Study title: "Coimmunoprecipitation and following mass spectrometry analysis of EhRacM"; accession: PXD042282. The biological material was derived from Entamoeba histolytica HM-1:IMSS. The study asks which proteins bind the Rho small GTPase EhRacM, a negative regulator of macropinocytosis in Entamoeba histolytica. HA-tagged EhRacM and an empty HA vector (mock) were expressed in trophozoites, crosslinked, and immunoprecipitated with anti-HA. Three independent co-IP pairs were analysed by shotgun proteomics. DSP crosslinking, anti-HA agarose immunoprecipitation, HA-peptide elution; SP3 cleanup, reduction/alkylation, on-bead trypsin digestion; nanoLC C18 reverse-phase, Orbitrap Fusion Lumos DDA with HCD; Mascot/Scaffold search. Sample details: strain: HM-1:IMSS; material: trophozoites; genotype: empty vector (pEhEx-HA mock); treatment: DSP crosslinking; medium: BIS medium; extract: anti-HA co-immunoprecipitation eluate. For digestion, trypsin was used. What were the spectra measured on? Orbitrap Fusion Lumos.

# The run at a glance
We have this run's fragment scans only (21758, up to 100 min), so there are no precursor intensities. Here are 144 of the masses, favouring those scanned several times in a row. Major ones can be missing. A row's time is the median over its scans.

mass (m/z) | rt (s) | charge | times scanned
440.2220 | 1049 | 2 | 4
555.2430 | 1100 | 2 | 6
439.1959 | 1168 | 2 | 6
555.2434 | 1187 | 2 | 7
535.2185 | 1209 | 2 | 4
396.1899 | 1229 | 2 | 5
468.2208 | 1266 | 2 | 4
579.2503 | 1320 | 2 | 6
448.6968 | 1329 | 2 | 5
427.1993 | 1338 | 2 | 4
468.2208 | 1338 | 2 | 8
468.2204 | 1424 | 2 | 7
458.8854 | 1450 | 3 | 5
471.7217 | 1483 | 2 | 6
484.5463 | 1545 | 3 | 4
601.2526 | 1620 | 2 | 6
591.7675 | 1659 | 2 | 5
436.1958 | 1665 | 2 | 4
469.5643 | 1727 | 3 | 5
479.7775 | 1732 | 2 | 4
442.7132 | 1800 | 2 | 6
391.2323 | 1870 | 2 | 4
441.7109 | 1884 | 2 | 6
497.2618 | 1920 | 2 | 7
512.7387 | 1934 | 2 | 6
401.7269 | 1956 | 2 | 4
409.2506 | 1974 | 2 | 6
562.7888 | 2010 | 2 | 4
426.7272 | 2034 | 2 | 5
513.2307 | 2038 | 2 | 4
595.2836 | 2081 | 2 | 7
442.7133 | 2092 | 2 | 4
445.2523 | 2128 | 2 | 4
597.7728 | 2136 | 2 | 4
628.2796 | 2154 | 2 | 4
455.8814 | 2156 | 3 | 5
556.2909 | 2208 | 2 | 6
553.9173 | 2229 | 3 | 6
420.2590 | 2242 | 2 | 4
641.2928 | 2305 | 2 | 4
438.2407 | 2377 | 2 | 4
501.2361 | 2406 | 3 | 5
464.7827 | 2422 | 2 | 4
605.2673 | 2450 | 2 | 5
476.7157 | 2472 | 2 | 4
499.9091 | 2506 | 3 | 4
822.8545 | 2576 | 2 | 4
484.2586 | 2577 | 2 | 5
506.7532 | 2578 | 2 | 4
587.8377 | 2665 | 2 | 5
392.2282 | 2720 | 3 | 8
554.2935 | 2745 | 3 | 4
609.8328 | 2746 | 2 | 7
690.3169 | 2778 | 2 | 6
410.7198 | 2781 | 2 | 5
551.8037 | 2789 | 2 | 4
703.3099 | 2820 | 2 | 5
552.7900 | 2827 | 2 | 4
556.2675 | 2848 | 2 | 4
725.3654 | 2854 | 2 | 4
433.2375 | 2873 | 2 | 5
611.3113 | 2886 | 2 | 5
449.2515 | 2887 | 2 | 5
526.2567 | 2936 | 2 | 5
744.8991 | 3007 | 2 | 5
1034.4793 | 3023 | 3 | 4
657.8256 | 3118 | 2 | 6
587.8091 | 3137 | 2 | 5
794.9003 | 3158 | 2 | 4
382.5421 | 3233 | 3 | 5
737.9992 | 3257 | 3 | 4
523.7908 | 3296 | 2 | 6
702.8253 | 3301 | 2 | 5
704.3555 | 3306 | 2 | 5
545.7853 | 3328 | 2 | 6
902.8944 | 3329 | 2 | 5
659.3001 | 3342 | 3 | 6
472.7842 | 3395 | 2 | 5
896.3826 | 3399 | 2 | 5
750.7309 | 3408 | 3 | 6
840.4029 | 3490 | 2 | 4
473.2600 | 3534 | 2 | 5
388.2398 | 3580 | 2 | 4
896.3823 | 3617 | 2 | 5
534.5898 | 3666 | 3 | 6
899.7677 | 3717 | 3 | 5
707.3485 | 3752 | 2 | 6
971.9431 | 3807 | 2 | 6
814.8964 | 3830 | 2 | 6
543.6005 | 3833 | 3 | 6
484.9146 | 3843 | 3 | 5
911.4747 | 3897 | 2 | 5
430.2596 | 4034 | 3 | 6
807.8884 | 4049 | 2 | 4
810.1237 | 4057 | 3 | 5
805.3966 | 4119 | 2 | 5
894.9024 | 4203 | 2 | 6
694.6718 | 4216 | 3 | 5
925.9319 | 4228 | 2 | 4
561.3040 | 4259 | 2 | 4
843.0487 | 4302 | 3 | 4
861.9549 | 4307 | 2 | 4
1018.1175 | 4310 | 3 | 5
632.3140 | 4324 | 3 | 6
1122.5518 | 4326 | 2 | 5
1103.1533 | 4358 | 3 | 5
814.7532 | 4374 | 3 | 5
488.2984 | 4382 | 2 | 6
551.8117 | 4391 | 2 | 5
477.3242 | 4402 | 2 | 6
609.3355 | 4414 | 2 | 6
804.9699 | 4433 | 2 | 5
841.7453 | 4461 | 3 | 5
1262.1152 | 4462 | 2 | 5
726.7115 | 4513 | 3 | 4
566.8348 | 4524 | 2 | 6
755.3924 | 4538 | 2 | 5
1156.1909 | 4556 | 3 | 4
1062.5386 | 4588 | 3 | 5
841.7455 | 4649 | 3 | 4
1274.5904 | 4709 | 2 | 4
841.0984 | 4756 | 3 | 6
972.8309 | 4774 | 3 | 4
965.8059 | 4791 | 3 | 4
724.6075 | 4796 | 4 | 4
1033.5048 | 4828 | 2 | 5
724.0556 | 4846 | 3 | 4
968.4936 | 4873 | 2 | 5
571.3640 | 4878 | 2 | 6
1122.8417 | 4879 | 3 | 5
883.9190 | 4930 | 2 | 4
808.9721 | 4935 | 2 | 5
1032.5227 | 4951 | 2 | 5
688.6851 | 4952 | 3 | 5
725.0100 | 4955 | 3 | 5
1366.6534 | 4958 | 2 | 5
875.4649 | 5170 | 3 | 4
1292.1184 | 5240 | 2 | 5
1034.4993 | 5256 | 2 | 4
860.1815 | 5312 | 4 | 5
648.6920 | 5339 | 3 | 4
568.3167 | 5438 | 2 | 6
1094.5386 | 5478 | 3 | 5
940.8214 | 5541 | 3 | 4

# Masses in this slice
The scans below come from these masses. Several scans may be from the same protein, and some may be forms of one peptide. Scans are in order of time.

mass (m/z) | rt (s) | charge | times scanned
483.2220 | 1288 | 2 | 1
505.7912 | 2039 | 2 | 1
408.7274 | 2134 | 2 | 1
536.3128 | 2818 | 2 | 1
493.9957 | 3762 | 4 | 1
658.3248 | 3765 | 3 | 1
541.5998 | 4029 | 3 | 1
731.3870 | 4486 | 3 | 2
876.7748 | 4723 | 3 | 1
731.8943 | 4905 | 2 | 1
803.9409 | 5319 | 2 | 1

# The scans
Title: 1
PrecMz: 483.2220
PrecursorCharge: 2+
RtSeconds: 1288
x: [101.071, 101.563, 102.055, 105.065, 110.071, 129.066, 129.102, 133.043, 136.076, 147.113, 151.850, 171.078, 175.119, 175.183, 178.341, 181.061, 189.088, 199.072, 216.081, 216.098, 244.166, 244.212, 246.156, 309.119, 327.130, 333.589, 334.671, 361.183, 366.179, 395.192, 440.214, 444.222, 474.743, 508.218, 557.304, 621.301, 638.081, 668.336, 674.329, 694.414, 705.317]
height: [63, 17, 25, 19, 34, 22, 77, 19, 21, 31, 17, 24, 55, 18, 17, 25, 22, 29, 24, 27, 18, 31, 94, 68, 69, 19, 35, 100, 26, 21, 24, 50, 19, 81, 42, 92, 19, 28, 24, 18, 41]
Call: ESQLM[Oxidation]DAR [95%]
Ions assigned: Q immonium 101.071 | a1 102.055 | y1 175.119 | a2 189.088 | b2-H2O 199.072 | int(SQ) 216.098 | y2 246.156 | b3-H2O 327.130 | y3 361.183 | y6-H2O^2 366.179 | b4-H2O 440.214 | y4-CH4SO 444.222 | y4 508.218 | y5-CH4SO 557.304 | y5 621.301

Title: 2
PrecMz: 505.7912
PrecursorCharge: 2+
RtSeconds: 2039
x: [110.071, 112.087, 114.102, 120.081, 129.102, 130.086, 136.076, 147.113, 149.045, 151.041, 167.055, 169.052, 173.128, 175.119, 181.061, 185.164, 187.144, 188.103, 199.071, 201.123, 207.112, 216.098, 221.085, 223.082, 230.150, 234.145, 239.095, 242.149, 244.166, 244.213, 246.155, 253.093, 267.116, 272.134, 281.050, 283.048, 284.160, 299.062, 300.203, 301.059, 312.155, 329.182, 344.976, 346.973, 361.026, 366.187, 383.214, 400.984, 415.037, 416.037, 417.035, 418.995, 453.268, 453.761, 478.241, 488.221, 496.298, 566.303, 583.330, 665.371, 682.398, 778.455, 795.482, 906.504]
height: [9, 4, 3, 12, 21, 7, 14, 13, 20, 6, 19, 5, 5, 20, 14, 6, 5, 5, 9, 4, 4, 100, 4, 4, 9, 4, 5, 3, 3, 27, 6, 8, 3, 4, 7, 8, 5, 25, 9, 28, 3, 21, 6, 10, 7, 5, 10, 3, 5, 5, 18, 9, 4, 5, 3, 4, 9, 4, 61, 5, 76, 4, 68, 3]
Call: SQIVSLHAR [99%]
Ions assigned: H immonium 110.071 | R-NH3 immonium 112.087 | int(SL-CO) 173.128 | y1 175.119 | a2 188.103 | b2-NH3 199.071 | int(SL) 201.123 | b2 216.098 | int(QI) 242.149 | y2 246.155 | b3-NH3 312.155 | b3 329.182 | y3-NH3 366.187 | y3 383.214 | y8-H2O^2 453.268 | y8-NH3^2 453.761 | y4 496.298 | y5-NH3 566.303 | y5 583.330 | y6-NH3 665.371 | y6 682.398 | y7-NH3 778.455 | y7 795.482

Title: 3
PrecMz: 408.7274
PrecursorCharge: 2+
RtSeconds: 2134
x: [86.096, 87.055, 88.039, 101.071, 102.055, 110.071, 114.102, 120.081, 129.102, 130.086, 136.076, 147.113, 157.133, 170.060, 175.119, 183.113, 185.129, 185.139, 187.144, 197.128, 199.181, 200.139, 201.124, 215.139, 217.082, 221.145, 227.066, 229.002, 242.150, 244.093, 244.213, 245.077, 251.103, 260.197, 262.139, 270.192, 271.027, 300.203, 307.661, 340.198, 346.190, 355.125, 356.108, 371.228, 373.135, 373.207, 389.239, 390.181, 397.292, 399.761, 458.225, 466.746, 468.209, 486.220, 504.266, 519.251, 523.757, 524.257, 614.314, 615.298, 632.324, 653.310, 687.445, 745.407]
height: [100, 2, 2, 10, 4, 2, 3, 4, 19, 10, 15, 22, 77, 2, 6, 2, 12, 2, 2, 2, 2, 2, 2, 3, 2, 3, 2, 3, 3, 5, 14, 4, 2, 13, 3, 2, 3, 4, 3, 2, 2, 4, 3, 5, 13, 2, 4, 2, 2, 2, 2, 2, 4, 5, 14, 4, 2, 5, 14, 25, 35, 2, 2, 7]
Call: ALQDEIK [98%]
Ions assigned: L/I immonium 86.096 | D immonium 88.039 | Q immonium 101.071 | E immonium 102.055 | y1-H2O 129.102 | y1-NH3 130.086 | y1 147.113 | a2 157.133 | b2 185.129 | int(DE-CO) 217.082 | int(DE-H2O) 227.066 | int(LQ) 242.150 | int(QD) 244.093 | int(DE) 245.077 | y2 260.197 | y5-H2O^2 307.661 | int(QDE-H2O) 355.125 | y3-H2O 371.228 | int(QDE) 373.135 | y6^2 373.207 | y3 389.239 | int(LQDE) 486.220 | y4 504.266 | y5-H2O 614.314 | y5-NH3 615.298 | y5 632.324 | b6-NH3 653.310 | y6 745.407

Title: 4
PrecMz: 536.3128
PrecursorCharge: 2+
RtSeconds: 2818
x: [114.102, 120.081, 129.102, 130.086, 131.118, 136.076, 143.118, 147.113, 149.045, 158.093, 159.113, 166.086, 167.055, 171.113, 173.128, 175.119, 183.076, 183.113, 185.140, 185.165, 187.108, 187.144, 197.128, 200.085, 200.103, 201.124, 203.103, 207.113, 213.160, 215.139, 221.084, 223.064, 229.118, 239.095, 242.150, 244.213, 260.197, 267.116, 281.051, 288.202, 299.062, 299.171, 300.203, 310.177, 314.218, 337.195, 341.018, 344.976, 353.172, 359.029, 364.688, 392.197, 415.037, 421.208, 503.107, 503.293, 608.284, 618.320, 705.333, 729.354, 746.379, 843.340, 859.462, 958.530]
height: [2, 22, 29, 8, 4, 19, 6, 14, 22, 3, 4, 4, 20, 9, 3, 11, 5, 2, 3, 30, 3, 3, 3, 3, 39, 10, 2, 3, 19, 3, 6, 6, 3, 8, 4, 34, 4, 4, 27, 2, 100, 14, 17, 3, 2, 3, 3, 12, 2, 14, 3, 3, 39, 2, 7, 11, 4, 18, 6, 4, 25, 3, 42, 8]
Call: IVIQDTNLR [99%]
Ions assigned: y1-NH3 158.093 | y1 175.119 | a2 185.165 | b2 213.160 | y2 288.202 | y6-H2O^2 364.688 | y4 503.293 | y5 618.320 | y6-NH3 729.354 | y6 746.379 | y7 859.462 | y8 958.530

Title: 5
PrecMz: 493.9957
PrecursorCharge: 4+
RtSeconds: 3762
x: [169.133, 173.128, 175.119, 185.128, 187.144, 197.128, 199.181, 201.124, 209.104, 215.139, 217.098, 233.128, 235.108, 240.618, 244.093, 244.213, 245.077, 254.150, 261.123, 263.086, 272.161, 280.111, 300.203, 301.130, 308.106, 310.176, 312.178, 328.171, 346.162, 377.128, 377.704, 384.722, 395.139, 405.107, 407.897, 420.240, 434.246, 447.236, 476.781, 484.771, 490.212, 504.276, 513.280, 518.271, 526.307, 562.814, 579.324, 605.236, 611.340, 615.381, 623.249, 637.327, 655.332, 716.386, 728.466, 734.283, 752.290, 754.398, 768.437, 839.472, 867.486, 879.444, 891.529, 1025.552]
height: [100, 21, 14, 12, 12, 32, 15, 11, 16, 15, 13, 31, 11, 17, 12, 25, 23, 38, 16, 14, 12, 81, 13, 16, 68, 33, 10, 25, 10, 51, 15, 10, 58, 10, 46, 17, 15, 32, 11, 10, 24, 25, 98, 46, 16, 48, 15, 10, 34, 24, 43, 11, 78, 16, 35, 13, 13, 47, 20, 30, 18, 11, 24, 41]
Call: C[Carbamidomethyl]FSIDEPVGTLVHAHYK [99%]
Ions assigned: int(PV-CO) 169.133 | int(SI-CO) 173.128 | int(TL-CO) 187.144 | int(PV) 197.128 | int(SI) 201.124 | int(HA) 209.104 | int(TL) 215.139 | int(FS-H2O) 217.098 | int(FS) 235.108 | int(DE) 245.077 | int(PVG) 254.150 | int(GTL) 272.161 | a2 280.111 | int(HY) 301.130 | b2 308.106 | y2 310.176 | y5^2 328.171 | int(HAH) 346.162 | b3-H2O 377.128 | y6^2 377.704 | b3 395.139 | y11^3 407.897 | y7^2 434.246 | y3 447.236 | y8^2 484.771 | b4-H2O 490.212 | y9-H2O^2 504.276 | y9^2 513.280 | y4 518.271 | y10^2 562.814 | b5-H2O 605.236 | y11^2 611.340 | b5 623.249 | y5 655.332 | b6-H2O 734.283 | b6 752.290 | y6 754.398 | y7 867.486 | y9 1025.552

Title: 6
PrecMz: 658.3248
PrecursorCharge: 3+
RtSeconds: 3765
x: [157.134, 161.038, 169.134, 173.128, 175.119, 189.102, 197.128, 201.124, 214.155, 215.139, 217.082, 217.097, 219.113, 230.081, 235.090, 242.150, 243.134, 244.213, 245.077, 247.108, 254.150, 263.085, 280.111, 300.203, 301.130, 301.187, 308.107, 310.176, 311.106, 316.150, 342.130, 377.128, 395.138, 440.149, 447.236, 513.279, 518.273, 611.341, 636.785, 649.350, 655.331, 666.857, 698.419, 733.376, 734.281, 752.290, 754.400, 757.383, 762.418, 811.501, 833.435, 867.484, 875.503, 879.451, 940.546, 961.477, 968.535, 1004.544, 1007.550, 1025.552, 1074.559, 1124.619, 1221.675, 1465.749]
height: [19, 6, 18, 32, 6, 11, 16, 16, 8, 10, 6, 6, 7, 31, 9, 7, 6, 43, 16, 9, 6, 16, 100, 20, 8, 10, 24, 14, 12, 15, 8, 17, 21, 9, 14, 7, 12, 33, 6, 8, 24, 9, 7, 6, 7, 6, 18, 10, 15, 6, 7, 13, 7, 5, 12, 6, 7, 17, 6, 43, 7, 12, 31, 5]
Same neutral mass as scan 5, at another charge and at about the same time. Shared peaks include that scan's y3, y4, y5, y6, y7, y9, y9^2 and y11^2.
Call: C[Carbamidomethyl]FSIDEPVGTLVHAHYK [99%]
Ions assigned: int(PV-CO) 169.134 | int(SI-CO) 173.128 | int(PV) 197.128 | int(SI) 201.124 | int(TL) 215.139 | int(DE-CO) 217.082 | int(DE) 245.077 | int(PVG) 254.150 | a2 280.111 | int(HY) 301.130 | b2 308.107 | y2 310.176 | int(SID) 316.150 | int(DEP) 342.130 | b3-H2O 377.128 | b3 395.138 | y3 447.236 | y9^2 513.279 | y4 518.273 | y11^2 611.341 | y5 655.331 | y12-H2O^2 666.857 | y13^2 733.376 | b6-H2O 734.281 | b6 752.290 | y6 754.400 | y15^2 833.435 | y7 867.484 | y8 968.535 | y9-H2O 1007.550 | y9 1025.552 | y10 1124.619 | y11 1221.675 | y13 1465.749

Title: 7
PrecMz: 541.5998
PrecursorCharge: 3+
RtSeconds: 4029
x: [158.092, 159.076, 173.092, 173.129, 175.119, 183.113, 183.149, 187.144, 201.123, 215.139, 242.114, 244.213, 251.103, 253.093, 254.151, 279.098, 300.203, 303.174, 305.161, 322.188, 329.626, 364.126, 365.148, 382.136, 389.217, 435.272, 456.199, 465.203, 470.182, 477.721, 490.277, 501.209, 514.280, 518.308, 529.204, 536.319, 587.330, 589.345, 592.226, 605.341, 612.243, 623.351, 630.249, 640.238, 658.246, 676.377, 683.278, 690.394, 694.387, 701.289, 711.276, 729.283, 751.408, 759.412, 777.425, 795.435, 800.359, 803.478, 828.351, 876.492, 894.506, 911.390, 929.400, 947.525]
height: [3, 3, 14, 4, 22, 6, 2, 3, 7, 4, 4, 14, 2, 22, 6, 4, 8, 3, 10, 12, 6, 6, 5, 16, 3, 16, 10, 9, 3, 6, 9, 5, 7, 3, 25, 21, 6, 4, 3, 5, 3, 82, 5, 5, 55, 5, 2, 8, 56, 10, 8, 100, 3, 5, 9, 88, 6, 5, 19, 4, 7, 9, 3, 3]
Call: HDEFEAVTASTIFR [99%]
Ions assigned: y1-NH3 158.092 | int(AS) 159.076 | int(TA) 173.092 | int(VT-CO) 173.129 | y1 175.119 | int(VT-H2O) 183.113 | int(TI-CO) 187.144 | int(VT) 201.123 | int(TI) 215.139 | b2 253.093 | y5-H2O^2 303.174 | y2-NH3 305.161 | y2 322.188 | b5^2 329.626 | b3-H2O 364.126 | b6^2 365.148 | b3 382.136 | y7-H2O^2 389.217 | y3 435.272 | b8-H2O^2 456.199 | b8^2 465.203 | a4 501.209 | y4-H2O 518.308 | b4 529.204 | y4 536.319 | y5-H2O 605.341 | y5 623.351 | a5 630.249 | b5-H2O 640.238 | b5 658.246 | y6-H2O 676.377 | y6 694.387 | a6 701.289 | b6-H2O 711.276 | b6 729.283 | y7-H2O 777.425 | y7 795.435 | a7 800.359 | b7 828.351 | y8-H2O 876.492 | y8 894.506 | b8-H2O 911.390 | b8 929.400 | y9-H2O 947.525

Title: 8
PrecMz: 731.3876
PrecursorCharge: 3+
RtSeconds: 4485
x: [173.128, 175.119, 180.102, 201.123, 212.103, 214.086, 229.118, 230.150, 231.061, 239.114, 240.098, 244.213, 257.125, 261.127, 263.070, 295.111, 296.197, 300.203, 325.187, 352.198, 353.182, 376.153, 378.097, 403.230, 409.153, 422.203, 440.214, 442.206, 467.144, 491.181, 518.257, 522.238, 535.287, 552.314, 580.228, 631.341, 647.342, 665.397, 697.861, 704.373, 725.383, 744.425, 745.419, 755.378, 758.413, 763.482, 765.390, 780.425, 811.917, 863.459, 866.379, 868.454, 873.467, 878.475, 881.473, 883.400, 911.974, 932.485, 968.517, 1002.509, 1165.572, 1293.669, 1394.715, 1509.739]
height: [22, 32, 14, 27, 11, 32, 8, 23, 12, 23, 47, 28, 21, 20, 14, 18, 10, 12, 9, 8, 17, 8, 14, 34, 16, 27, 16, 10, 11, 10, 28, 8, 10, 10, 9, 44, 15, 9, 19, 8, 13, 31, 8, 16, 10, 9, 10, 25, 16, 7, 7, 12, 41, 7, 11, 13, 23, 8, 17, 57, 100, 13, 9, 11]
Call: QQLSLLDTKYEEILDVER [99%]
Ions assigned: int(LS-CO) 173.128 | y1 175.119 | int(LS) 201.123 | int(LD) 229.118 | int(TK) 230.150 | b2-H2O 239.114 | b2-NH3 240.098 | b2 257.125 | b3-H2O 352.198 | b3-NH3 353.182 | y3 403.230 | b4-NH3 440.214 | y4 518.257 | b5-H2O 552.314 | y5 631.341 | y10^2 647.342 | b6-H2O 665.397 | y11^2 697.861 | p-H2O^3 725.383 | y6 744.425 | y12^2 755.378 | b7-H2O 780.425 | y13^2 811.917 | y14^2 868.454 | y7 873.467 | b8-H2O 881.473 | y15^2 911.974 | y16^2 968.517 | y8 1002.509 | y9 1165.572 | y10 1293.669 | y11 1394.715 | y12 1509.739

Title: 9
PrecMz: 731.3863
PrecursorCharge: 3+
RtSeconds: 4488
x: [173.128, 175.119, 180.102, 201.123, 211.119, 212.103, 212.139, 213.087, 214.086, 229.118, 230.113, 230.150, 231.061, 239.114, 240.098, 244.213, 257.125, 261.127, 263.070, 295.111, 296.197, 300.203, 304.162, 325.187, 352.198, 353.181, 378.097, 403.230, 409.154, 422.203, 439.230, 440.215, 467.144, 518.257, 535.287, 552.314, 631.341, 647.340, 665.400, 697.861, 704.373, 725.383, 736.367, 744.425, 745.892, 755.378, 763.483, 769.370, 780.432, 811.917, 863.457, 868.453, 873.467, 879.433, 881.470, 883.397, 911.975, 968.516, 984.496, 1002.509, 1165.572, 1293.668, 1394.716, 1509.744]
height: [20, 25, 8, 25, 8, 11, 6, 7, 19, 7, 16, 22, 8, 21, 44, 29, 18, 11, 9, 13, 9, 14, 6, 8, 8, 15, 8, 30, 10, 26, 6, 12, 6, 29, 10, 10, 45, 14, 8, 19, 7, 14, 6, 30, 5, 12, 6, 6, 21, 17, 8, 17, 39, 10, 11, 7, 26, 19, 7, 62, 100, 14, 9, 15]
Same precursor as scan 8 and at about the same time. Recurring here: scan 8's y11, y11^2, y12, y12^2, y13^2, y14^2, y15^2 and y16^2.
Call: QQLSLLDTKYEEILDVER [99%]
Ions assigned: int(LS-CO) 173.128 | y1 175.119 | int(LS) 201.123 | int(TK-H2O) 212.139 | int(LD) 229.118 | int(TK) 230.150 | b2-H2O 239.114 | b2-NH3 240.098 | b2 257.125 | y2 304.162 | b3-H2O 352.198 | b3-NH3 353.181 | y3 403.230 | b4-H2O 439.230 | b4-NH3 440.215 | y4 518.257 | b5-H2O 552.314 | y5 631.341 | y10^2 647.340 | b6-H2O 665.400 | y11^2 697.861 | p-H2O^3 725.383 | y6 744.425 | y12^2 755.378 | b7-H2O 780.432 | y13^2 811.917 | y14^2 868.453 | y7 873.467 | b8-H2O 881.470 | y15^2 911.975 | y16^2 968.516 | y8-H2O 984.496 | y8 1002.509 | y9 1165.572 | y10 1293.668 | y11 1394.716 | y12 1509.744

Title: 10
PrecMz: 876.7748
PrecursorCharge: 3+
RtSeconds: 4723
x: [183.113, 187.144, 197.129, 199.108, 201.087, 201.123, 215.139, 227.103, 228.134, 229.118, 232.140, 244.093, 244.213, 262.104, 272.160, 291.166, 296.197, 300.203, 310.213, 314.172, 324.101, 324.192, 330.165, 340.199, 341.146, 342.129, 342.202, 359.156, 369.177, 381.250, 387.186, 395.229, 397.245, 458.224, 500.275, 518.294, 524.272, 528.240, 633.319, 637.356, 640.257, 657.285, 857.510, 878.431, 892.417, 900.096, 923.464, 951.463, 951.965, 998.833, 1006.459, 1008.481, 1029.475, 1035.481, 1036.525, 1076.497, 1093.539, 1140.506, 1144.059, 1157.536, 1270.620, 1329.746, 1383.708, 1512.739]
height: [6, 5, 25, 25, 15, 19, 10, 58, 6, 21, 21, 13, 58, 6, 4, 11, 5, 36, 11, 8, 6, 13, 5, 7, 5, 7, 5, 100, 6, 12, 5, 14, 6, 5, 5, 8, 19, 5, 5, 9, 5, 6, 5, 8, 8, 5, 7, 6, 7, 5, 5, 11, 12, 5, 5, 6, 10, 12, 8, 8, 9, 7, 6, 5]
Call: LDITGLNFNQELIQHC[Carbamidomethyl]VDNLGSK [99%]
Ions assigned: a2 201.123 | b2 229.118 | int(ITG) 272.160 | y3 291.166 | b3-H2O 324.192 | int(DIT) 330.165 | b3 342.202 | int(DITG) 387.186 | b5 500.275 | y5 518.294 | y6 633.319 | y8 892.417 | y16^2 951.463 | y16^2 M+1 951.965 | y17^2 1008.481 | y9 1029.475 | y19^2 1093.539 | y10-NH3 1140.506 | y20^2 1144.059 | y10 1157.536 | y11 1270.620 | y12 1383.708 | y13 1512.739

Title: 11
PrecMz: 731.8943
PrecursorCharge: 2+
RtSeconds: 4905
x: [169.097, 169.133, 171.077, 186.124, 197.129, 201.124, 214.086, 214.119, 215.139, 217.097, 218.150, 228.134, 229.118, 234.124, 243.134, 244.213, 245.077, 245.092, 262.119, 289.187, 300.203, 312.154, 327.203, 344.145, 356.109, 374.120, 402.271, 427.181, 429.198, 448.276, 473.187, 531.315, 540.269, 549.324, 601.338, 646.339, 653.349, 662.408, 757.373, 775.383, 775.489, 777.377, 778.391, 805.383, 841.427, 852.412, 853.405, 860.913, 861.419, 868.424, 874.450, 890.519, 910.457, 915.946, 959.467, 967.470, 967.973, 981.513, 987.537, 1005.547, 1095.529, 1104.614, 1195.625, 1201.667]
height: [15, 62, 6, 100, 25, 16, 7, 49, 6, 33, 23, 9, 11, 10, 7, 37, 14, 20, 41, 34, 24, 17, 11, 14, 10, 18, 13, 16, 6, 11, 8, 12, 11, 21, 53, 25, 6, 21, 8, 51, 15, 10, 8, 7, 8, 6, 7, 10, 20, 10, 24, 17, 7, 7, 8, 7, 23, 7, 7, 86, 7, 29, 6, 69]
Call: FNPVDDLLTSTLK [99%]
Ions assigned: a2 234.124 | b2-NH3 245.092 | b2 262.119 | int(PVD) 312.154 | int(DDL) 344.145 | int(PVDD) 427.181 | y4 448.276 | y5-H2O 531.315 | int(PVDDL) 540.269 | y5 549.324 | y11^2 601.338 | int(PVDDLL) 653.349 | y6 662.408 | y7 775.489 | y8 890.519 | y9-H2O 987.537 | y9 1005.547 | y10 1104.614 | y11 1201.667
Likely interfering peptide: NVINNFHIELHATSLDDLVEDEIAAK/4 at m/z 730.87, with b2 214.119 | y2 218.150 | y3 289.187 | b3 327.203 | y4 402.271 | y6 646.339 | y7 775.383 | y8 874.450

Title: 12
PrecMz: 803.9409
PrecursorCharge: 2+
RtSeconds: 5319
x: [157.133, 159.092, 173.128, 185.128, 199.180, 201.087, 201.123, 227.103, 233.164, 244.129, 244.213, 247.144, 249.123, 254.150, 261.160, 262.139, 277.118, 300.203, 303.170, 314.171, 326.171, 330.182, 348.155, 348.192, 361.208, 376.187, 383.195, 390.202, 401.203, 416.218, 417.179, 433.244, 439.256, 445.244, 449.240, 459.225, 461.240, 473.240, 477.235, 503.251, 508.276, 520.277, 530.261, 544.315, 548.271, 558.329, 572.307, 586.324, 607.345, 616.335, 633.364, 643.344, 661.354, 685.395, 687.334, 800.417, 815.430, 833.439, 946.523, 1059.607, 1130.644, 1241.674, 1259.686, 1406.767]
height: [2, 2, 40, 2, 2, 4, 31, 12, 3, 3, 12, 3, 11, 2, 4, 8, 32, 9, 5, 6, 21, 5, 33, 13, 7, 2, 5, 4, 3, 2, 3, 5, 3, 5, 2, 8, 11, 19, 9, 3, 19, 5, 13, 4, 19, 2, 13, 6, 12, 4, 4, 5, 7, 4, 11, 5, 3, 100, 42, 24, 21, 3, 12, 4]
Call: SLFEAIIPEVFVDK [99%]
Ions assigned: int(AI-CO) 157.133 | a2 173.128 | int(AI) 185.128 | int(EA) 201.087 | b2 201.123 | int(PE) 227.103 | int(LF-CO) 233.164 | y2-H2O 244.129 | int(VF) 247.144 | int(FE-CO) 249.123 | int(LF) 261.160 | y2 262.139 | int(FE) 277.118 | int(EAI) 314.171 | int(PEV) 326.171 | b3-H2O 330.182 | int(FEA) 348.155 | b3 348.192 | y3 361.208 | int(EVF) 376.187 | int(LFE) 390.202 | int(IPEV) 439.256 | a4 449.240 | b4-H2O 459.225 | int(LFEA) 461.240 | int(PEVF) 473.240 | b4 477.235 | y4 508.276 | a5 520.277 | b5-H2O 530.261 | b5 548.271 | int(PEVFV) 572.307 | y5 607.345 | a6 633.364 | b6-H2O 643.344 | b6 661.354 | int(PEVFVD) 687.334 | y7-H2O 815.430 | y7 833.439 | y8 946.523 | y9 1059.607 | y10 1130.644 | y11-H2O 1241.674 | y11 1259.686 | y12 1406.767

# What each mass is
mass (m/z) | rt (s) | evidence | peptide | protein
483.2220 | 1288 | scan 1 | ESQLM[Oxidation]DAR | Ras-GAP domain-containing protein (C4LTY3)
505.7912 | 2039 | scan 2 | SQIVSLHAR | Axoneme associated protein (C4LYW9)
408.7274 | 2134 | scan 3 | ALQDEIK | GOLD domain-containing protein (A0A8U0WPA9)
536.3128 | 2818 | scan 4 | IVIQDTNLR | Ras-GAP domain-containing protein (C4LTY3)
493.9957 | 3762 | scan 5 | C[Carbamidomethyl]FSIDEPVGTLVHAHYK | GOLD domain-containing protein (A0A8U0WPA9)
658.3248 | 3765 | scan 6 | C[Carbamidomethyl]FSIDEPVGTLVHAHYK | GOLD domain-containing protein (A0A8U0WPA9)
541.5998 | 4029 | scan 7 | HDEFEAVTASTIFR | GOLD domain-containing protein (A0A8U0WPA9)
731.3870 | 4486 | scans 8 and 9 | QQLSLLDTKYEEILDVER | Axoneme associated protein (C4LYW9)
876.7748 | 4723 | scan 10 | LDITGLNFNQELIQHC[Carbamidomethyl]VDNLGSK | Ras-GAP domain-containing protein (C4LTY3)
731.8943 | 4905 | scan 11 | FNPVDDLLTSTLK | Axoneme associated protein (C4LYW9)
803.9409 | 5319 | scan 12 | SLFEAIIPEVFVDK | Ras-GAP domain-containing protein (C4LTY3)

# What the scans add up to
- Scans 1, 4, 10 and 12: 4 peptides of Ras-GAP domain-containing protein (EHI_067870, C4LTY3). These scans cover residues 214-227, 404-411, 692-700 and 861-883 of its 1127 residues.
- Scans 2, 8, 9 and 11: 3 peptides of Axoneme associated protein (EHI_117850, C4LYW9). These scans cover residues 32-49, 82-90 and 123-135 of its 155 residues.
- Scans 3, 5, 6 and 7: 3 peptides of GOLD domain-containing protein (EHI_023070, A0A8U0WPA9). These scans cover residues 33-49, 158-164 and 170-183 of its 216 residues.